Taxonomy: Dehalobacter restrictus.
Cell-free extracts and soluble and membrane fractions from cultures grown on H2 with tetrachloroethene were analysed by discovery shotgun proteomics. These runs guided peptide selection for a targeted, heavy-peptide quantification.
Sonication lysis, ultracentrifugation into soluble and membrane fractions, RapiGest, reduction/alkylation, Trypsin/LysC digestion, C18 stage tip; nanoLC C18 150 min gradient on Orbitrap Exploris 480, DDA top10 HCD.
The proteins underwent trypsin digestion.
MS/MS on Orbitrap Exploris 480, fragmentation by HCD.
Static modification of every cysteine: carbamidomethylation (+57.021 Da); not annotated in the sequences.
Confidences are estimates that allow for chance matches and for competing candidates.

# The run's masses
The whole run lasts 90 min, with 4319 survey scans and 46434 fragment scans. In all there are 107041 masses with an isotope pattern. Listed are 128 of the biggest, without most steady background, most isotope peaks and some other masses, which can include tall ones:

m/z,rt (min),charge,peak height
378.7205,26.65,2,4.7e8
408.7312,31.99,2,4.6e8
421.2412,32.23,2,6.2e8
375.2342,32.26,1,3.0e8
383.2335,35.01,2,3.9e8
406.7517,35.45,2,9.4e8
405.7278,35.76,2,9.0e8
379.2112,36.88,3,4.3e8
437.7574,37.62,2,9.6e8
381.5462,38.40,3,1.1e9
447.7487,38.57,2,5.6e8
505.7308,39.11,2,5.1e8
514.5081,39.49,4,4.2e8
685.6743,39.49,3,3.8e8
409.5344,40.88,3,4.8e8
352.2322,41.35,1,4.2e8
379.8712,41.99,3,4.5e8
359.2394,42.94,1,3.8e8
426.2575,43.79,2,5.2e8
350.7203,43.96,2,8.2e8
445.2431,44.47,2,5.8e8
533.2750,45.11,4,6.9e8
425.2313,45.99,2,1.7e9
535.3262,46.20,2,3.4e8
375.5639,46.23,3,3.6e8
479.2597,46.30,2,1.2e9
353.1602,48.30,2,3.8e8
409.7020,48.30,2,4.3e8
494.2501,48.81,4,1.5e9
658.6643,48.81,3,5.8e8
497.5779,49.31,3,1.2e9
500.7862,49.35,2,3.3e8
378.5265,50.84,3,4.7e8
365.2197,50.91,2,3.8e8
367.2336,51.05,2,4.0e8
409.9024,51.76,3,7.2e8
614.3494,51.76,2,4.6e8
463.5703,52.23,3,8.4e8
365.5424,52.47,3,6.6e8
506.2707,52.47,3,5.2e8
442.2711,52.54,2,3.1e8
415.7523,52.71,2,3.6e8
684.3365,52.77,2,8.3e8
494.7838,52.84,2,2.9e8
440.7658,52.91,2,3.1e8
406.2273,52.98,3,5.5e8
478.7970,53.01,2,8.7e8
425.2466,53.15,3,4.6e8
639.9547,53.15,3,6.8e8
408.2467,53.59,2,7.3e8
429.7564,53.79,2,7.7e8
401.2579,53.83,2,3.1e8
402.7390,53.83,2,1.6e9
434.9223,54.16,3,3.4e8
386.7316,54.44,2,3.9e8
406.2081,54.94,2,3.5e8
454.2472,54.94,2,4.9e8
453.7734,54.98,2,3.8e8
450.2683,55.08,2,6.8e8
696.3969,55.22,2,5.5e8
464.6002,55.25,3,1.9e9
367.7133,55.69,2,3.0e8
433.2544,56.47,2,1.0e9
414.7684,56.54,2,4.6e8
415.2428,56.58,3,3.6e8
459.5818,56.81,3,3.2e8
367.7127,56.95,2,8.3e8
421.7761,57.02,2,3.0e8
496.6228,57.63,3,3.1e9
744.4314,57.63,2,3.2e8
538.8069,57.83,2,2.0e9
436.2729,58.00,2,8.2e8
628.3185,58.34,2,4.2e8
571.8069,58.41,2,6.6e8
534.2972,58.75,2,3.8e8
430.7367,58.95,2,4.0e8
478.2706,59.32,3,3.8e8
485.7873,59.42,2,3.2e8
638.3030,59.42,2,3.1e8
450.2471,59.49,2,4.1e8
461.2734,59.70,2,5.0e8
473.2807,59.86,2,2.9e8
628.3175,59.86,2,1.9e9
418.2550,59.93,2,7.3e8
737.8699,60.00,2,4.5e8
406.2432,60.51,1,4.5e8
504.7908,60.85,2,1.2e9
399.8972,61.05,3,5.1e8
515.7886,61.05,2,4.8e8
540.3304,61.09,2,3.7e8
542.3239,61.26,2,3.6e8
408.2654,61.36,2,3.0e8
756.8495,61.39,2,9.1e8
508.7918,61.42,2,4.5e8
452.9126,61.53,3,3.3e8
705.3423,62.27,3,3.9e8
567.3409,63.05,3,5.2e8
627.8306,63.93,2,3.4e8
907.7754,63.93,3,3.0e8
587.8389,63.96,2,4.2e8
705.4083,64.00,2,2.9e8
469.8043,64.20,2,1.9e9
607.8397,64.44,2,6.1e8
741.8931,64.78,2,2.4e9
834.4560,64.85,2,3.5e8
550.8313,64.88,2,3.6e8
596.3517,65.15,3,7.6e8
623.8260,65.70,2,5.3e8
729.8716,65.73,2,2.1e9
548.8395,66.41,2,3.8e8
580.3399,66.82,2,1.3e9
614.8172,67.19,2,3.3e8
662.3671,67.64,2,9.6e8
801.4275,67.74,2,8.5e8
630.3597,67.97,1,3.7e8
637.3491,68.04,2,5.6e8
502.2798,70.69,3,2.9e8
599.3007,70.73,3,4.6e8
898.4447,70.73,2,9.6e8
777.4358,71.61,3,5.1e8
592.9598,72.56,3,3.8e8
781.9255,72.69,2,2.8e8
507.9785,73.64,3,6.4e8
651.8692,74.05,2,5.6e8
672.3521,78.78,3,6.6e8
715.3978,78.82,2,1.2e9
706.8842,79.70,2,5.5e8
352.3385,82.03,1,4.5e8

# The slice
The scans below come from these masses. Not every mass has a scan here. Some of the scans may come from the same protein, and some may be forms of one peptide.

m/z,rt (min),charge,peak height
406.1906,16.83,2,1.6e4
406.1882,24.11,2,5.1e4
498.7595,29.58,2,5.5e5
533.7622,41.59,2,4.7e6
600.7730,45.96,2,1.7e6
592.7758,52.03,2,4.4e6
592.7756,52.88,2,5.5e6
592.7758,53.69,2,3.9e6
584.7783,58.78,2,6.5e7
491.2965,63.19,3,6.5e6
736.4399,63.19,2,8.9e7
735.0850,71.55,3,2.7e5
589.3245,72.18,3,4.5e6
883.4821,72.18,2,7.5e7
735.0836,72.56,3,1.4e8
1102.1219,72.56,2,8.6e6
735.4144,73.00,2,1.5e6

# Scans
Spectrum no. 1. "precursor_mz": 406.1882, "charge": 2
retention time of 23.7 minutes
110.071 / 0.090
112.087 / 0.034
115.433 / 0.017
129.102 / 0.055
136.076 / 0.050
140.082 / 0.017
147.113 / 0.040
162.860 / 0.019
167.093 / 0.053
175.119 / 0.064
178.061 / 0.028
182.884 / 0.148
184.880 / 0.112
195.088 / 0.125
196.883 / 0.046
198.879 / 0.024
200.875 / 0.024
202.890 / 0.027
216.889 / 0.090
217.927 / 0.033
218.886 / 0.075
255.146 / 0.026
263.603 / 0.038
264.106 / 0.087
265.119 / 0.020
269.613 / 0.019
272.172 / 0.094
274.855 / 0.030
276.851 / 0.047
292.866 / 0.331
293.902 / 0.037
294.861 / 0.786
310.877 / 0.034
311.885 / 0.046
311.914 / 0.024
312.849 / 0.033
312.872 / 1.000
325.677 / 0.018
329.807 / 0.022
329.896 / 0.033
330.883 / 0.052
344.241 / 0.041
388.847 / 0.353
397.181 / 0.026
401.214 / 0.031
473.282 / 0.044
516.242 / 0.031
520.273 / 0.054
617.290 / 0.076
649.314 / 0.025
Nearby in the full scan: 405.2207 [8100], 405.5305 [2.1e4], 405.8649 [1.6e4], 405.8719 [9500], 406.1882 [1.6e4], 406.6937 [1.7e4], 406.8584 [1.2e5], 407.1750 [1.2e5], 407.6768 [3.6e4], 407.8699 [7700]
Peak labels: {"175.119": "y1", "272.172": "y2", "401.214": "y3", "516.242": "y4", "617.290": "y5", "195.088": "b2", "255.146": "y2-17", "167.093": "a2", "397.181": "prec-18^2", "110.071": "immonium H", "112.087": "immonium R-17"}
Hits:
1. GHTDEPR [0.90]
Protein: DNA-directed RNA polymerase subunit alpha (rpoA, A0A857DEH5)

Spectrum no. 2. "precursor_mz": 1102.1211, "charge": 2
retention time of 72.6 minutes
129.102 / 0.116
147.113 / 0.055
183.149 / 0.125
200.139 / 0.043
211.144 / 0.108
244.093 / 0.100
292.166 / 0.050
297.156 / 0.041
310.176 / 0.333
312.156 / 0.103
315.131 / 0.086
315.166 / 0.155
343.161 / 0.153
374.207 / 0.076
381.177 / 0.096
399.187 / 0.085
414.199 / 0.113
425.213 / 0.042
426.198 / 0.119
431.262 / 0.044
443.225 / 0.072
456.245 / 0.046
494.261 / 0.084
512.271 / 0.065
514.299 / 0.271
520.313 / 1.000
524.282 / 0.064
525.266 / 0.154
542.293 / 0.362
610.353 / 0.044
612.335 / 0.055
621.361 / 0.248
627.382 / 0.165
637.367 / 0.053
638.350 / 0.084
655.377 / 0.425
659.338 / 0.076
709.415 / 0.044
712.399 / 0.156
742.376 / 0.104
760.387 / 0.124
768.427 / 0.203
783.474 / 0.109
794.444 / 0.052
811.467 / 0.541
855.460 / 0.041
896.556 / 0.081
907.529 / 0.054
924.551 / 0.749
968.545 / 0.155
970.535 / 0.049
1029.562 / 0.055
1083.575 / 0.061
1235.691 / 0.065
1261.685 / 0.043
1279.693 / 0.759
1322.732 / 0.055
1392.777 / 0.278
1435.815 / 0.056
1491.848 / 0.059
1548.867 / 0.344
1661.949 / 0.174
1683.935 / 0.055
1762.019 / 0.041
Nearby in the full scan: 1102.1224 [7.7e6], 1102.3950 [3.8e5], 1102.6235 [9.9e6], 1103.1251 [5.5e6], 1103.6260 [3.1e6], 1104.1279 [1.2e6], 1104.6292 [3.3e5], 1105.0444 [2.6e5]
Peak labels: {"147.113": "y1", "310.176": "y2", "520.313": "y4", "621.361": "y5", "768.427": "y6", "968.545": "y8", "1083.575": "y9", "1279.693": "y11", "1392.777": "y12", "1491.848": "y13", "1548.867": "y14", "1661.949": "y15", "200.139": "b2", "315.166": "b3", "443.225": "b4", "542.293": "b5", "655.377": "b6", "712.399": "b7", "811.467": "b8", "924.551": "b9", "1235.691": "b12", "1322.732": "b13", "1435.815": "b14", "1683.935": "b16", "129.102": "y1-18", "292.166": "y2-18", "1261.685": "y11-18", "1029.562": "y19-17^2", "297.156": "b3-18", "425.213": "b4-18", "426.198": "b4-17", "524.282": "b5-18", "525.266": "b5-17", "637.367": "b6-18", "638.350": "b6-17", "794.444": "b8-17", "907.529": "b9-17", "514.299": "a5", "627.382": "a6", "783.474": "a8", "896.556": "a9", "183.149": "internal IP-28", "211.144": "internal IP", "244.093": "internal DQ", "312.156": "internal PVD", "315.131": "internal ADQ", "343.161": "internal DQV", "374.207": "internal PIY", "399.187": "internal PVDS", "414.199": "internal ADQV", "456.245": "internal DQVI", "512.271": "internal PVDSI", "659.338": "internal PVDSIF"}
Hits:
1. KADQVIGVIPVDSIFTPIYK [0.99]
Protein: DNA-directed RNA polymerase subunit alpha (rpoA, A0A857DEH5)

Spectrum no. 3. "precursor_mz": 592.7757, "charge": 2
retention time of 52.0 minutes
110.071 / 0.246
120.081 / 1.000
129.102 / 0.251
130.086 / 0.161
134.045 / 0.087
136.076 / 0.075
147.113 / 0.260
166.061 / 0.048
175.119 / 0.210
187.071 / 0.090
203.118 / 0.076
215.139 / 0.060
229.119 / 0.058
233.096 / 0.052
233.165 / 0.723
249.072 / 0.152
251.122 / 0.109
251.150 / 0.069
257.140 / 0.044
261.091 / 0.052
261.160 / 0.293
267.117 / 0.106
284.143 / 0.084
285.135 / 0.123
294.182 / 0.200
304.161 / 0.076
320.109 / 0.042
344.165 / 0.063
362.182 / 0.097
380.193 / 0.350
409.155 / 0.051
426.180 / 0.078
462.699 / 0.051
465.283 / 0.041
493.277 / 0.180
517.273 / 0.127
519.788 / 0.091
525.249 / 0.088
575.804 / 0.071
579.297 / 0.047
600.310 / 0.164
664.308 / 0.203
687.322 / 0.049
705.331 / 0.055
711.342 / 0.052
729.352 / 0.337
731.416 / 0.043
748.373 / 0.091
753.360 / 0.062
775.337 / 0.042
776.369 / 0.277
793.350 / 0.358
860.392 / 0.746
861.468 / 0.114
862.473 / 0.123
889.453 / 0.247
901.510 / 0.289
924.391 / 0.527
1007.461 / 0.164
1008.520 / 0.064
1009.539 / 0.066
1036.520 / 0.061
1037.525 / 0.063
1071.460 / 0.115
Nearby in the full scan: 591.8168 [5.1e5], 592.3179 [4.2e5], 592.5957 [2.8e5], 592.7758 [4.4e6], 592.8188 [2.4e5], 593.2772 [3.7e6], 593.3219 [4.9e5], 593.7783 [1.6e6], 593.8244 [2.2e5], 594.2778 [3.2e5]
Peak labels: {"175.119": "y1", "304.161": "y2", "517.273": "y4", "664.308": "y5", "793.350": "y6", "924.391": "y7", "462.699": "y7^2", "1071.460": "y8", "261.160": "b2", "600.310": "y5-64", "729.352": "y6-64", "775.337": "y6-18", "860.392": "y7-64", "1007.461": "y8-64", "233.165": "a2", "120.081": "immonium F"}
Hits:
1. LFMEM(ox)NVER [0.99]
Protein: DNA-directed RNA polymerase subunit alpha (rpoA, A0A857DEH5)
Probably co-isolated: RFENASALFK/2 at m/z 591.82, with y1 147.113, y2 294.182, b6 705.331, b7 776.369, b8 889.453, b9 1036.520

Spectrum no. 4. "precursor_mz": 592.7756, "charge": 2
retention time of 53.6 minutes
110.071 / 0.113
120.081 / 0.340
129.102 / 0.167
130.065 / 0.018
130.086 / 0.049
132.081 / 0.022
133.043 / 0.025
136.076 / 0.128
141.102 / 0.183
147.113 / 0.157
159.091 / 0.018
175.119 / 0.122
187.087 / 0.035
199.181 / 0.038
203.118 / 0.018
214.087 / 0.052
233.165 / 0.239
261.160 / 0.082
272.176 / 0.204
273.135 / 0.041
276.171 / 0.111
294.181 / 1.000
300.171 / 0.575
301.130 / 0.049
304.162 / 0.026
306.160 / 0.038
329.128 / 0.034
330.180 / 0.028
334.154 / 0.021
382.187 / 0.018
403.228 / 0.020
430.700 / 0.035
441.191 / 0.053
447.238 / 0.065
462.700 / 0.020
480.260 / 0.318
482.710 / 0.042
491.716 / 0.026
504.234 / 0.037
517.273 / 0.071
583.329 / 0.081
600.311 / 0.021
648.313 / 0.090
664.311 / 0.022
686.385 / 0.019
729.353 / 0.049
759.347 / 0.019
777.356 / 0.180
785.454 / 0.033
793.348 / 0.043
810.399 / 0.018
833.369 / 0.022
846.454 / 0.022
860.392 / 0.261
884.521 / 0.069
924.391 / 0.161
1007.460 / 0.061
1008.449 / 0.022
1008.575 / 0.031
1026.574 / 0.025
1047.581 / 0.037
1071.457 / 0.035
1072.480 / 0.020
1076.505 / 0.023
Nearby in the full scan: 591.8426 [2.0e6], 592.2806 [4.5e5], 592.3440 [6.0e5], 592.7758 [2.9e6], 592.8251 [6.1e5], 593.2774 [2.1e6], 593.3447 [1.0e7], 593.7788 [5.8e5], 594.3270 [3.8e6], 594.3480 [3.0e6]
The same precursor as scan 3, but 2 min later. A modification may sit on another residue here, which would move the fragments between the two sites. The peaks in common include that scan's b2, y1, y2, y4, y7, y7^2 and y8.
Peak labels: {"175.119": "y1", "304.162": "y2", "403.228": "y3", "517.273": "y4", "648.313": "y5", "777.356": "y6", "924.391": "y7", "462.700": "y7^2", "1071.457": "y8", "261.160": "b2", "759.347": "y6-18", "860.392": "y7-64", "430.700": "y7-64^2", "1007.460": "y8-64", "233.165": "a2", "120.081": "immonium F"}
Hits:
1. LFM(ox)EMNVER [0.98]
Protein: DNA-directed RNA polymerase subunit alpha (rpoA, A0A857DEH5)

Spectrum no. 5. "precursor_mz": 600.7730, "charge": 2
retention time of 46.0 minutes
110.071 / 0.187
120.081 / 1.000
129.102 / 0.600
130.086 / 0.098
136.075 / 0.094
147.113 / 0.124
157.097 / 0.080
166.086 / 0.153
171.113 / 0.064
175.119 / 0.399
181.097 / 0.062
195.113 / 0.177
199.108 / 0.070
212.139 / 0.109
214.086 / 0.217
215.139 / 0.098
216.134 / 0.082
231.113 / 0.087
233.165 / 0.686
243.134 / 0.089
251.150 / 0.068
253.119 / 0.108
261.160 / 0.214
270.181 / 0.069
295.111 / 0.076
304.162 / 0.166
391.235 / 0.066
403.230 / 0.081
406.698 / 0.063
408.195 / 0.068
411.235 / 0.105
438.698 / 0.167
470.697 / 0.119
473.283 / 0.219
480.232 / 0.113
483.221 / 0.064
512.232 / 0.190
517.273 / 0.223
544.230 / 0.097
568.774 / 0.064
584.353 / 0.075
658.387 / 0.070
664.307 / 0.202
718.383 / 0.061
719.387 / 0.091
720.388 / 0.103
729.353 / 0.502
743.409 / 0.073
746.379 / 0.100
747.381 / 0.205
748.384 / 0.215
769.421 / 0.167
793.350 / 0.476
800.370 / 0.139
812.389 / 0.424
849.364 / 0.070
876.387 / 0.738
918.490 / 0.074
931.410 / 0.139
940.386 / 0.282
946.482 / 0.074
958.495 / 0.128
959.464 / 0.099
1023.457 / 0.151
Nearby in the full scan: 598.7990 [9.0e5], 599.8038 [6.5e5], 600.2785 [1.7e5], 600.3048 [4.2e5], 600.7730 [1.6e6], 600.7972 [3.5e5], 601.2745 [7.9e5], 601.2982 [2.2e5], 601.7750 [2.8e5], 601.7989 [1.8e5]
Relative to scan 3, the neutral mass is about 15.99 Da heavier. Shared peaks include scan 3's b2, y1, y2, y4, y5 and y6. Moved by the same mass, divided by the ion's charge: that scan's y7 to 940.386, y7^2 to 470.697.
Peak labels: {"175.119": "y1", "304.162": "y2", "403.230": "y3", "517.273": "y4", "664.307": "y5", "793.350": "y6", "940.386": "y7", "470.697": "y7^2", "544.230": "y8^2", "261.160": "b2", "408.195": "b3", "729.353": "y6-64", "876.387": "y7-64", "438.698": "y7-64^2", "1023.457": "y8-64", "512.232": "y8-64^2", "233.165": "a2", "568.774": "prec-64^2", "120.081": "immonium F"}
Hits:
1. LFM(ox)EM(ox)NVER [0.99]
Protein: DNA-directed RNA polymerase subunit alpha (rpoA, A0A857DEH5)

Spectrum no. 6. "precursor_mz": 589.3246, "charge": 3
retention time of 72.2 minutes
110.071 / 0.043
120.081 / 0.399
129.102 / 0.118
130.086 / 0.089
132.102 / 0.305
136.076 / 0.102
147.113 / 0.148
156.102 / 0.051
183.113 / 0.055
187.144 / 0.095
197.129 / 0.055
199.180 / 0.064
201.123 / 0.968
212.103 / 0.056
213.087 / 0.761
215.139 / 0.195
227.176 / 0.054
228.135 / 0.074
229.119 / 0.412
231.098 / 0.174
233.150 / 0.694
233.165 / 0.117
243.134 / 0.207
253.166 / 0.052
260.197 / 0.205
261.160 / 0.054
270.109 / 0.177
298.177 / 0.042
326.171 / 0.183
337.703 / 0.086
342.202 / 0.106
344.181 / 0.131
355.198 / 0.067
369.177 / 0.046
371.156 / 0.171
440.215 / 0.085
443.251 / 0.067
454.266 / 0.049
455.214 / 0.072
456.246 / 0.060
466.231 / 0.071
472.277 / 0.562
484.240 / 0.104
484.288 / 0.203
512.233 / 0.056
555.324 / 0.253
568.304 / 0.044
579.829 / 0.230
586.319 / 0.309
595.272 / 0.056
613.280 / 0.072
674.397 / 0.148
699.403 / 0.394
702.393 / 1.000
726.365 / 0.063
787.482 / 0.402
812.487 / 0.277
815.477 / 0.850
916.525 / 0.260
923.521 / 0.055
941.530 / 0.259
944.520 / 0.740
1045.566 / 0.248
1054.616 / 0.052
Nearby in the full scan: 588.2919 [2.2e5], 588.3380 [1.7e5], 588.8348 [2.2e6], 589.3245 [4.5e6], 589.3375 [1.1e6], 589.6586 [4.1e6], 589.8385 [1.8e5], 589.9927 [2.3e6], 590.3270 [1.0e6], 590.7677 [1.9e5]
Peak labels: {"147.113": "y1", "260.197": "y2", "472.277": "y4", "586.319": "y5", "699.403": "y6", "812.487": "y7", "941.530": "y8", "1054.616": "y9", "229.119": "b2", "342.202": "b3", "443.251": "b4", "129.102": "y1-18", "130.086": "y1-17", "454.266": "y4-18", "568.304": "y5-18", "923.521": "y8-18", "201.123": "a2", "270.109": "internal GPD", "326.171": "internal PDI", "371.156": "internal TGPD", "440.215": "internal LNPD", "455.214": "internal PDIE"}
Hits:
1. DIITGPDIEILNPDLK [0.99]
Protein: DNA-directed RNA polymerase subunit alpha (rpoA, A0A857DEH5)

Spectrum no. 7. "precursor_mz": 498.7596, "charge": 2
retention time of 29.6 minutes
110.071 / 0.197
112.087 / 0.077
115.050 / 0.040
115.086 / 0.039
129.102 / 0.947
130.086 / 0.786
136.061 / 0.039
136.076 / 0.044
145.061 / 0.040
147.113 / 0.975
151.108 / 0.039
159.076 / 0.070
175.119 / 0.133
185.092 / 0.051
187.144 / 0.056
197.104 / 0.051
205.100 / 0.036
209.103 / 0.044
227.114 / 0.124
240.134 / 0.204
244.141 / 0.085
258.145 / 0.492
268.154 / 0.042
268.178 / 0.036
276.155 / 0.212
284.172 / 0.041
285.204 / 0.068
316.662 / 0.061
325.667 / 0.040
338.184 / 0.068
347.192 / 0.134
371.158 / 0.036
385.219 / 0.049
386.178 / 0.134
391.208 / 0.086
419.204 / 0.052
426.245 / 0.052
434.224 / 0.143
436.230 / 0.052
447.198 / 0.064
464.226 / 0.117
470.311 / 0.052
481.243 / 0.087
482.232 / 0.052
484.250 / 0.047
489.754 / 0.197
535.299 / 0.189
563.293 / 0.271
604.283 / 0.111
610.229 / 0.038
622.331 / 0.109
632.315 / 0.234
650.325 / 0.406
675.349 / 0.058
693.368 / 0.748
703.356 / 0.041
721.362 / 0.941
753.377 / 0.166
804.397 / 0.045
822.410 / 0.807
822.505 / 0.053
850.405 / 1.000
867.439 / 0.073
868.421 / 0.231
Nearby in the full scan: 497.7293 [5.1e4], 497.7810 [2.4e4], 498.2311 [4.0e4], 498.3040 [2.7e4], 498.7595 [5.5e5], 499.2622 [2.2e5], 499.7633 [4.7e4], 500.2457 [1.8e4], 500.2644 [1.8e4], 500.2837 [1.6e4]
Peak labels: {"147.113": "y1", "276.155": "y2", "347.192": "y3", "434.224": "y4", "753.377": "y7", "244.141": "b2", "464.226": "b4", "563.293": "b5", "650.325": "b6", "325.667": "b6^2", "721.362": "b7", "850.405": "b8", "129.102": "y1-18", "130.086": "y1-17", "258.145": "y2-18", "209.103": "y4-17^2", "227.114": "b2-17", "447.198": "b4-17", "632.315": "b6-18", "316.662": "b6-18^2", "703.356": "b7-18", "436.230": "a4", "535.299": "a5", "622.331": "a6", "693.368": "a7", "822.410": "a8", "489.754": "prec-18^2", "159.076": "internal SA", "112.087": "immonium R-17", "136.076": "immonium Y"}
Hits:
1. SRGYVSAEK [0.99]
Protein: DNA-directed RNA polymerase subunit alpha (rpoA, A0A857DEH5)

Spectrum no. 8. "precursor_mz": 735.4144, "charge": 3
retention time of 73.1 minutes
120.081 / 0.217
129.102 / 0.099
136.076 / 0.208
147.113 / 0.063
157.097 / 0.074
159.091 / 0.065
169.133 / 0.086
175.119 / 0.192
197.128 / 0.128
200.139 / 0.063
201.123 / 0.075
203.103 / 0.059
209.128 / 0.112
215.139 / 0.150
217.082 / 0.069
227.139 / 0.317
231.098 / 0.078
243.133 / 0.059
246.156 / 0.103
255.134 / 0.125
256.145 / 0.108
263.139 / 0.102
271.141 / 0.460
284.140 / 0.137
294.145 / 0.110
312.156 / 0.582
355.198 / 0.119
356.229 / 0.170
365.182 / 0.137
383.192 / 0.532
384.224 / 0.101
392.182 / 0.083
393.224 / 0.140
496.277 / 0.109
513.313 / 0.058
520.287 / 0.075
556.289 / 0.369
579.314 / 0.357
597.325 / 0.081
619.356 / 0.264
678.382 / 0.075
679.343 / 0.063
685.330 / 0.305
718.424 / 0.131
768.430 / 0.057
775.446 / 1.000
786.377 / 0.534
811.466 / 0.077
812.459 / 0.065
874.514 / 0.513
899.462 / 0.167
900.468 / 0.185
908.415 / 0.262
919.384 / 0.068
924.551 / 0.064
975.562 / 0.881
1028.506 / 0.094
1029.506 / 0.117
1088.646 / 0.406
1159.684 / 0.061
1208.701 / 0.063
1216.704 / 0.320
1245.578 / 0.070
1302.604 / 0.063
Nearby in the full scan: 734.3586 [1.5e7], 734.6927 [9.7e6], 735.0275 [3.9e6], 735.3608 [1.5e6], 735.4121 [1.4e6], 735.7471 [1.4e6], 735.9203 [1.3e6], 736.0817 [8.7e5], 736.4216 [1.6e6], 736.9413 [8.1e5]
Peak labels: no assignments
Hits: unknown

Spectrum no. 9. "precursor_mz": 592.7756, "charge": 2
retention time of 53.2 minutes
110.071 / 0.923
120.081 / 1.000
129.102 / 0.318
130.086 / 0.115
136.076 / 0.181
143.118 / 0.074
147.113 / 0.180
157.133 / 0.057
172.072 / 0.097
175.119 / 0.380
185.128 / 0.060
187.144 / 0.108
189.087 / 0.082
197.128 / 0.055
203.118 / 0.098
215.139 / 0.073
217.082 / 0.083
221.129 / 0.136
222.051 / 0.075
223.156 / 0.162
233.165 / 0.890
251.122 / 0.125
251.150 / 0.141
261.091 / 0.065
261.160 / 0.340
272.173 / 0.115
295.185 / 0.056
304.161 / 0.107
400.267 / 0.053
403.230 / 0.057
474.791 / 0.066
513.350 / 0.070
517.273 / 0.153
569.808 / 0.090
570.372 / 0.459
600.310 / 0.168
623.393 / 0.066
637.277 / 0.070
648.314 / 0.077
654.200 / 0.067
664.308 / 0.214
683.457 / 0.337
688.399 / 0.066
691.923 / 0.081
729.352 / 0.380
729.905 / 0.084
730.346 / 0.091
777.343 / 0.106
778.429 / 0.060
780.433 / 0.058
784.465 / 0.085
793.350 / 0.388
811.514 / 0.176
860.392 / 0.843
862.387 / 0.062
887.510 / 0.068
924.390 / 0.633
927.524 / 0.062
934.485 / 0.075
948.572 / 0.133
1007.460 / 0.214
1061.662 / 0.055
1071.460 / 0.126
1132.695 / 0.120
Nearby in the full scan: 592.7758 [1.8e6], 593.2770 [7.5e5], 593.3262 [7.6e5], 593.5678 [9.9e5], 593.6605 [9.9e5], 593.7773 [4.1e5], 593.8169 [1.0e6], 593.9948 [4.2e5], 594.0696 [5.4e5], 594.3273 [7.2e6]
The same precursor as scan 4 and at about the same time. A modification may sit on another residue here, which would move the fragments between the two sites. The peaks in common include scan 4's b2, y1, y2, y3, y4, y7 and y8.
Peak labels: {"175.119": "y1", "304.161": "y2", "403.230": "y3", "517.273": "y4", "664.308": "y5", "793.350": "y6", "924.390": "y7", "1071.460": "y8", "261.160": "b2", "600.310": "y5-64", "729.352": "y6-64", "860.392": "y7-64", "1007.460": "y8-64", "233.165": "a2", "120.081": "immonium F"}
Hits:
1. LFMEM(ox)NVER [0.99]
Protein: DNA-directed RNA polymerase subunit alpha (rpoA, A0A857DEH5)

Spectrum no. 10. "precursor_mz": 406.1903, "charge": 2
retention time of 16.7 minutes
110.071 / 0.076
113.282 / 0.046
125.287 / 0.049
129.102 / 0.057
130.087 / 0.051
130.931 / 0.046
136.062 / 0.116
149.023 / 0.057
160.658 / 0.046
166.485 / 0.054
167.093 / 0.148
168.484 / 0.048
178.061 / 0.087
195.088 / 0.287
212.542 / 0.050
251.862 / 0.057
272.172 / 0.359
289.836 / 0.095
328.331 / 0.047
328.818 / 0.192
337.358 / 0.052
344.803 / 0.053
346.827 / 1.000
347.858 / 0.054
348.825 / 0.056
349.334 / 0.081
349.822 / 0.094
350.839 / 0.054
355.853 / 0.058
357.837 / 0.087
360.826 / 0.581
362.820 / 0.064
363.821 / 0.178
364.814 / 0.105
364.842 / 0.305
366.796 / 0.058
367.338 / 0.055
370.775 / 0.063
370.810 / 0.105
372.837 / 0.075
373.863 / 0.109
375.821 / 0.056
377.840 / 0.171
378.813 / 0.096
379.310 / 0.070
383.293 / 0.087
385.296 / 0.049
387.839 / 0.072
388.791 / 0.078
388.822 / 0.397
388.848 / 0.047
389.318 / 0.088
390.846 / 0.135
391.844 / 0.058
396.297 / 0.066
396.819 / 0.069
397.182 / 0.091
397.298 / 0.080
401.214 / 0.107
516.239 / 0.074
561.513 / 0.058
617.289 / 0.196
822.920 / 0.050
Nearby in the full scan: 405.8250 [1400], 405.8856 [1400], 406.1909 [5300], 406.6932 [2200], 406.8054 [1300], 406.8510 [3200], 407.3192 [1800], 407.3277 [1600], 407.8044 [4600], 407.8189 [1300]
Same precursor as scan 1, but 7 min earlier. Recurring here: scan 1's b2, y2, y3, y4 and y5.
Peak labels: {"272.172": "y2", "401.214": "y3", "516.239": "y4", "617.289": "y5", "195.088": "b2", "167.093": "a2", "397.182": "prec-18^2", "110.071": "immonium H"}
Hits:
1. GHTDEPR [0.95]
Protein: DNA-directed RNA polymerase subunit alpha (rpoA, A0A857DEH5)

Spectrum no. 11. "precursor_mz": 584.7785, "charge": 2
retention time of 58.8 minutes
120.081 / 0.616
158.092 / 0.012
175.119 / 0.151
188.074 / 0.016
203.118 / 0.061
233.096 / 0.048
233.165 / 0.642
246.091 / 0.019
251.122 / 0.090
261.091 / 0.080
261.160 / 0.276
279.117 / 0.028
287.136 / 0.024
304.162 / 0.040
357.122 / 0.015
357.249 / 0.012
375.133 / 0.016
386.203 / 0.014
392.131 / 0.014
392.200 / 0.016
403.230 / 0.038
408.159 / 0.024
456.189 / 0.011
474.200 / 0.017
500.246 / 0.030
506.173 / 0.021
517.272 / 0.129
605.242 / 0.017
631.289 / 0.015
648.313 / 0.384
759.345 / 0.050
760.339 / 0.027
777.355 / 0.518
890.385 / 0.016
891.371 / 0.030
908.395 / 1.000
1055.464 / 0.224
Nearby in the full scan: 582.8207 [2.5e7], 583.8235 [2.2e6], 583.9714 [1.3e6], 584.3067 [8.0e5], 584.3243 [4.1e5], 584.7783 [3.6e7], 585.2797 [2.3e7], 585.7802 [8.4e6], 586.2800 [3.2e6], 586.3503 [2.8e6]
Compared with scan 4, the neutral mass is about 15.99 Da lighter. The peaks in common include scan 4's b2, y1, y2, y3, y4, y5 and y6. Shifted by that mass: that scan's y7 to 908.395, y8 to 1055.464.
Peak labels: {"175.119": "y1", "304.162": "y2", "403.230": "y3", "517.272": "y4", "648.313": "y5", "777.355": "y6", "908.395": "y7", "1055.464": "y8", "261.160": "b2", "392.200": "b3", "158.092": "y1-17", "287.136": "y2-17", "386.203": "y3-17", "500.246": "y4-17", "631.289": "y5-17", "759.345": "y6-18", "890.385": "y7-18", "891.371": "y7-17", "233.165": "a2", "233.096": "internal ME-28", "246.091": "internal MN", "251.122": "internal FM-28", "261.091": "internal ME", "279.117": "internal FM", "357.122": "internal EMN-18", "375.133": "internal EMN", "392.131": "internal MEM", "408.159": "internal FME", "474.200": "internal EMNV", "506.173": "internal MEMN", "120.081": "immonium F"}
Hits:
1. LFMEMNVER [0.99]
Protein: DNA-directed RNA polymerase subunit alpha (rpoA, A0A857DEH5)

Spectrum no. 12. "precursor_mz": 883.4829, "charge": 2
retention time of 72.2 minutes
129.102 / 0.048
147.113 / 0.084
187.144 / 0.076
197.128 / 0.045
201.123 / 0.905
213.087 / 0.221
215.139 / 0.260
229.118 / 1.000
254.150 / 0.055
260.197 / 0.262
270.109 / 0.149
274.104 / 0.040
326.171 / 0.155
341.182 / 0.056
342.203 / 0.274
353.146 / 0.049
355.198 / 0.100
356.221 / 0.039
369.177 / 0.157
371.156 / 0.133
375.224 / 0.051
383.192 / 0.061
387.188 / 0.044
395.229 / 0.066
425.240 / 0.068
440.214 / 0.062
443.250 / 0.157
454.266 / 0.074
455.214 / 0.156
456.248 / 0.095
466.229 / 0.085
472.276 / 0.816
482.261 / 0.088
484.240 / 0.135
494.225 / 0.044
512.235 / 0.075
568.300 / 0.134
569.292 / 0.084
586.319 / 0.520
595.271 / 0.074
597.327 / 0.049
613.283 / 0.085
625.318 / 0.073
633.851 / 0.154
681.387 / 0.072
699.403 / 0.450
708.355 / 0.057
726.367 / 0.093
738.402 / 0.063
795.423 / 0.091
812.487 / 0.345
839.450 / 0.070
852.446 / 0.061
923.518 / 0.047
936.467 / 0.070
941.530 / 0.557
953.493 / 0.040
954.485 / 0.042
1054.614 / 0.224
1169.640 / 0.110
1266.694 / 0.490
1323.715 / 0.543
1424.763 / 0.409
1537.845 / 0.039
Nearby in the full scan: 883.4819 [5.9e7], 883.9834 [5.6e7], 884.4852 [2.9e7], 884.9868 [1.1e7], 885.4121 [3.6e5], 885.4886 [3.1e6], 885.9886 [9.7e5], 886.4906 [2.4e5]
The same neutral mass as scan 6, at another charge and at about the same time. The peaks in common include scan 6's y1, y2, y4, y5, y6, y7, y8 and y9.
Peak labels: {"147.113": "y1", "260.197": "y2", "375.224": "y3", "472.276": "y4", "586.319": "y5", "699.403": "y6", "812.487": "y7", "941.530": "y8", "1054.614": "y9", "1169.640": "y10", "1266.694": "y11", "633.851": "y11^2", "1323.715": "y12", "1424.763": "y13", "1537.845": "y14", "229.118": "b2", "342.203": "b3", "443.250": "b4", "597.327": "b6", "954.485": "b9", "129.102": "y1-18", "454.266": "y4-18", "569.292": "y5-17", "681.387": "y6-18", "923.518": "y8-18", "425.240": "b4-18", "482.261": "b5-18", "936.467": "b9-18", "201.123": "a2", "187.144": "internal IT-28", "197.128": "internal IT-18", "213.087": "internal PD", "215.139": "internal IT", "270.109": "internal GPD", "326.171": "internal PDI", "356.221": "internal IEI", "371.156": "internal TGPD", "383.192": "internal GPDI", "440.214": "internal LNPD", "455.214": "internal PDIE", "568.300": "internal PDIEI"}
Hits:
1. DIITGPDIEILNPDLK [0.99]
Protein: DNA-directed RNA polymerase subunit alpha (rpoA, A0A857DEH5)

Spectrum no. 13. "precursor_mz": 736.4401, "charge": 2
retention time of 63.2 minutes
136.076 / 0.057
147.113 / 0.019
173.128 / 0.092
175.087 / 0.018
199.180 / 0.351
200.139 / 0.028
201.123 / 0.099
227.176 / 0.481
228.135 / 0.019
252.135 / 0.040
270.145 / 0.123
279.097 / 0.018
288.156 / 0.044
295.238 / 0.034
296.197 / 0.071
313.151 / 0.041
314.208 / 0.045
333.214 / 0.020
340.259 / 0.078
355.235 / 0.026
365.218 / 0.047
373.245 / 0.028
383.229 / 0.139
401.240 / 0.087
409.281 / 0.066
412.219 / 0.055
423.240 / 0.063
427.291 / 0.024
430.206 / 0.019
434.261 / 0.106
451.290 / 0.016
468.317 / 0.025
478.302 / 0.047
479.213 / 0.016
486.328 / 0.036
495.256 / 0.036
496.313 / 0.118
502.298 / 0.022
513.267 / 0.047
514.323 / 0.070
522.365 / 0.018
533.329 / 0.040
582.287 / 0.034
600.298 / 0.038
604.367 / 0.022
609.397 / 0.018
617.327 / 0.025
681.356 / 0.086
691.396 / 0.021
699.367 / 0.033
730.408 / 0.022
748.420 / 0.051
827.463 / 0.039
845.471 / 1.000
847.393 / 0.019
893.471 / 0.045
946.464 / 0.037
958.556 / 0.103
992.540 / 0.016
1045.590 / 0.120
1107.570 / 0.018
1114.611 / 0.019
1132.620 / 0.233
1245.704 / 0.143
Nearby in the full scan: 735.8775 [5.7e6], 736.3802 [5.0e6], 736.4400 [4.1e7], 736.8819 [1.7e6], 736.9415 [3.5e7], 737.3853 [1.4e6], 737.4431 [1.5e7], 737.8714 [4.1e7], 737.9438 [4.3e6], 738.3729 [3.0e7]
Peak labels: {"147.113": "y1", "333.214": "y3", "434.261": "y4", "533.329": "y5", "604.367": "y6", "691.396": "y7", "748.420": "y8", "845.471": "y9", "423.240": "y9^2", "958.556": "y10", "1045.590": "y11", "1132.620": "y12", "1245.704": "y13", "227.176": "b2", "340.259": "b3", "427.291": "b4", "514.323": "b5", "730.408": "y8-18", "827.463": "y9-18", "1114.611": "y12-18", "409.281": "b4-18", "496.313": "b5-18", "609.397": "b6-18", "199.180": "a2", "486.328": "a5", "173.128": "internal LS-28", "201.123": "internal LS", "270.145": "internal LSS-18", "288.156": "internal LSS", "296.197": "internal LLS-18", "313.151": "internal PGSA", "314.208": "internal LLS", "401.240": "internal LLSS", "412.219": "internal PGSAV", "513.267": "internal PGSAVT"}
Hits:
1. ILLSSLPGSAVTSVK [0.99]
Protein: DNA-directed RNA polymerase subunit alpha (rpoA, A0A857DEH5)

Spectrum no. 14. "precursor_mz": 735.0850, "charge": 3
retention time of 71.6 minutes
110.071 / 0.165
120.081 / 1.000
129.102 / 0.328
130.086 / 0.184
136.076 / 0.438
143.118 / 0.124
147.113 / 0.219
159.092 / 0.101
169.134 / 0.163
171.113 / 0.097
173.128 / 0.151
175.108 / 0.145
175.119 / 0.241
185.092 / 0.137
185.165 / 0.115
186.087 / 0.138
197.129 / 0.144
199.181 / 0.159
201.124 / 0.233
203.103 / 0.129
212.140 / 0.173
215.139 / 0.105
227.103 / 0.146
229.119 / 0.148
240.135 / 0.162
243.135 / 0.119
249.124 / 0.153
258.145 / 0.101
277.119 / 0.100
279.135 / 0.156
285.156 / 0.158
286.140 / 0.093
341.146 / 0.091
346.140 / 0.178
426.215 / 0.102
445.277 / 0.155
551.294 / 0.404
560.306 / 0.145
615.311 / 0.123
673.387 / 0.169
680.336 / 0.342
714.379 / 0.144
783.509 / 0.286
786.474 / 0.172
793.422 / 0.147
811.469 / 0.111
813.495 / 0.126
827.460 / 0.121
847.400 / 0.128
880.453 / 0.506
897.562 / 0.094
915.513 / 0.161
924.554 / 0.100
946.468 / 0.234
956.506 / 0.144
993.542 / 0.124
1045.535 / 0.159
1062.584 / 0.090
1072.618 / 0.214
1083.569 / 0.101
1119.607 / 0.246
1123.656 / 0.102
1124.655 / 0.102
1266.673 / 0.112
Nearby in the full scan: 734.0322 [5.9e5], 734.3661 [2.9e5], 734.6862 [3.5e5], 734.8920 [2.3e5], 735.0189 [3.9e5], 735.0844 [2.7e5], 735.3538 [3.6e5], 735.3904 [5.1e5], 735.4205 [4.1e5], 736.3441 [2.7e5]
Same neutral mass as scan 2, at another charge. Shared peaks include that scan's b8, b9, y1 and y9.
Peak labels: {"147.113": "y1", "1083.569": "y9", "811.469": "b8", "924.554": "b9", "129.102": "y1-18", "130.086": "y1-17", "993.542": "y18-18^2", "120.081": "immonium F", "136.076": "immonium Y"}
Hits:
1. KADQVIGVIPVDSIFTPIYK [0.60]
Protein: DNA-directed RNA polymerase subunit alpha (rpoA, A0A857DEH5), if the peptide is right
Probably co-isolated: TTFGFEILDGIQK/2 at m/z 734.89, with b2 203.103, y4 445.277, y5 560.306, y6 673.387, y7 786.474, y8 915.513, y9 1062.584, y10 1119.607, y11 1266.673

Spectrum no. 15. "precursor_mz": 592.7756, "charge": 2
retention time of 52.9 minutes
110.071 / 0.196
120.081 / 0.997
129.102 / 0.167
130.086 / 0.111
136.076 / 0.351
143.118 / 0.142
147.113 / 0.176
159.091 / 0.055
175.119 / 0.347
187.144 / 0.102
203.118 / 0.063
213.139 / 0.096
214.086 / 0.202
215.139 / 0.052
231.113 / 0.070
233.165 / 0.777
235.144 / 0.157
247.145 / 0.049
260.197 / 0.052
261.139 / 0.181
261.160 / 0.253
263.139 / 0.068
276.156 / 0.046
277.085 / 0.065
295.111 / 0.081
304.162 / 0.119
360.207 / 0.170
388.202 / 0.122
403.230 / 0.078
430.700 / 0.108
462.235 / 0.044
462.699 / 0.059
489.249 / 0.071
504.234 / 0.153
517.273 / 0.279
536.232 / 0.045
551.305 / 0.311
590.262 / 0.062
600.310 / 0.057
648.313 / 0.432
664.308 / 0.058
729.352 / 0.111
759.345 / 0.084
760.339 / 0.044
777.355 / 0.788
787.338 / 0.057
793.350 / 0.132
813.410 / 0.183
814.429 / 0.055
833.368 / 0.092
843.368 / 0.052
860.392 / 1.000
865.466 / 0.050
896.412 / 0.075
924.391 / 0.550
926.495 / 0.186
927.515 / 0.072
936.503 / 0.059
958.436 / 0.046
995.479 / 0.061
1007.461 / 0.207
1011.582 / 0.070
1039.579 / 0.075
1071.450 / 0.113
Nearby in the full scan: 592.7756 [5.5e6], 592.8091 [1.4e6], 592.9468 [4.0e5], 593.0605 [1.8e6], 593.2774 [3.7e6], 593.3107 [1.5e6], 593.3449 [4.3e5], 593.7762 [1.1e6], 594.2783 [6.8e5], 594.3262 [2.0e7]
The same precursor as scan 4. The peaks in common include that scan's y2, y3, y4, y5, y6, y7, y7^2 and y8.
Peak labels: {"175.119": "y1", "304.162": "y2", "403.230": "y3", "517.273": "y4", "648.313": "y5", "777.355": "y6", "924.391": "y7", "462.699": "y7^2", "1071.450": "y8", "536.232": "y8^2", "261.160": "b2", "759.345": "y6-18", "860.392": "y7-64", "430.700": "y7-64^2", "1007.461": "y8-64", "504.234": "y8-64^2", "233.165": "a2", "277.085": "internal M(ox)E", "295.111": "internal FM(ox)", "120.081": "immonium F"}
Hits:
1. LFM(ox)EMNVER [0.99]
Protein: DNA-directed RNA polymerase subunit alpha (rpoA, A0A857DEH5)

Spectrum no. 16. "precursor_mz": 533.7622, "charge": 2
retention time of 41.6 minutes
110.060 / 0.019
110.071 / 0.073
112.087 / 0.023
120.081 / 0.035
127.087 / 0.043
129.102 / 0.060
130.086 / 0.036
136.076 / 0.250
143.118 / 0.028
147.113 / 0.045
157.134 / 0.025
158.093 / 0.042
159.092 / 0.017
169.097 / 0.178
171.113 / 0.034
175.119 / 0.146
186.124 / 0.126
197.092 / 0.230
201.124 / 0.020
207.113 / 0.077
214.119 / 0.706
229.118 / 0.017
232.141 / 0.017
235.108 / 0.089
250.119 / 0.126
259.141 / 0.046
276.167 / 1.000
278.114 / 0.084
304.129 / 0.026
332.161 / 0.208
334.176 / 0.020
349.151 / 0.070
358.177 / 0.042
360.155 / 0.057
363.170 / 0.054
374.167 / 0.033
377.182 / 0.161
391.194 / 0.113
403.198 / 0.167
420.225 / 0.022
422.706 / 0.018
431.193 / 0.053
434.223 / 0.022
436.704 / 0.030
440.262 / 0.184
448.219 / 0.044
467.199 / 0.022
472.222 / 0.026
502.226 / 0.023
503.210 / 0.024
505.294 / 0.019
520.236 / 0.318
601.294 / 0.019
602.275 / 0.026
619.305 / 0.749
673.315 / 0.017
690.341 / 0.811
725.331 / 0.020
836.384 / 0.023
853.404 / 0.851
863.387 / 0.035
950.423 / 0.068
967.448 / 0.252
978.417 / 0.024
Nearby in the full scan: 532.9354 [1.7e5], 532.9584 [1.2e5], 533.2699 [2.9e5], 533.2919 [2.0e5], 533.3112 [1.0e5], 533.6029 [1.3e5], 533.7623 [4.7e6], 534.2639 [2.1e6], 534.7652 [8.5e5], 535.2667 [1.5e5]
Peak labels: {"175.119": "y1", "276.167": "y2", "391.194": "y3", "520.236": "y4", "619.305": "y5", "690.341": "y6", "853.404": "y7", "967.448": "y8", "214.119": "b2", "377.182": "b3", "448.219": "b4", "158.093": "y1-17", "259.141": "y2-17", "374.167": "y3-17", "502.226": "y4-18", "503.210": "y4-17", "601.294": "y5-18", "602.275": "y5-17", "673.315": "y6-17", "836.384": "y7-17", "950.423": "y8-17", "197.092": "b2-17", "360.155": "b3-17", "431.193": "b4-17", "186.124": "a2", "420.225": "a4", "143.118": "internal AV-28", "171.113": "internal AV", "201.124": "internal VE-28", "207.113": "internal YA-28", "229.118": "internal VE", "235.108": "internal YA", "250.119": "internal NY-28", "278.114": "internal NY", "334.176": "internal YAV", "349.151": "internal NYA", "112.087": "immonium R-17", "136.076": "immonium Y"}
Hits:
1. VNYAVEDTR [0.99]
Protein: DNA-directed RNA polymerase subunit alpha (rpoA, A0A857DEH5)

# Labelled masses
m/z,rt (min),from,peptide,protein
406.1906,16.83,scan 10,GHTDEPR,rpoA
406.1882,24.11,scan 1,GHTDEPR,rpoA
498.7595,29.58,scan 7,SRGYVSAEK,rpoA
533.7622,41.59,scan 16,VNYAVEDTR,rpoA
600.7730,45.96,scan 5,LFM(ox)EM(ox)NVER,rpoA
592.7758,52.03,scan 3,LFMEM(ox)NVER,rpoA
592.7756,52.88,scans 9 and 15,LFMEM(ox)NVER,rpoA
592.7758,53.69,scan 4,LFM(ox)EMNVER,rpoA
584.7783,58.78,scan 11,LFMEMNVER,rpoA
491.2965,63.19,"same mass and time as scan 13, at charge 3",ILLSSLPGSAVTSVK,rpoA
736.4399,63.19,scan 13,ILLSSLPGSAVTSVK,rpoA
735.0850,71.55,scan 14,KADQVIGVIPVDSIFTPIYK (uncertain),"rpoA, if the peptide is right"
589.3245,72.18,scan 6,DIITGPDIEILNPDLK,rpoA
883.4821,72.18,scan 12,DIITGPDIEILNPDLK,rpoA
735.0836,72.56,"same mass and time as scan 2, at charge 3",KADQVIGVIPVDSIFTPIYK,rpoA
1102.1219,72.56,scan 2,KADQVIGVIPVDSIFTPIYK,rpoA
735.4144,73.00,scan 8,no label,-

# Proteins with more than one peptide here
- Scans 1, 2, 3, 4, 5, 6, 7, 9, 10, 11, 12, 13, 15 and 16: 7 peptides of DNA-directed RNA polymerase subunit alpha (rpoA, A0A857DEH5). These scans cover residues 43-57, 89-95, 111-126, 136-153 and 156-184 of its 315 residues. Scan 14 may belong here too.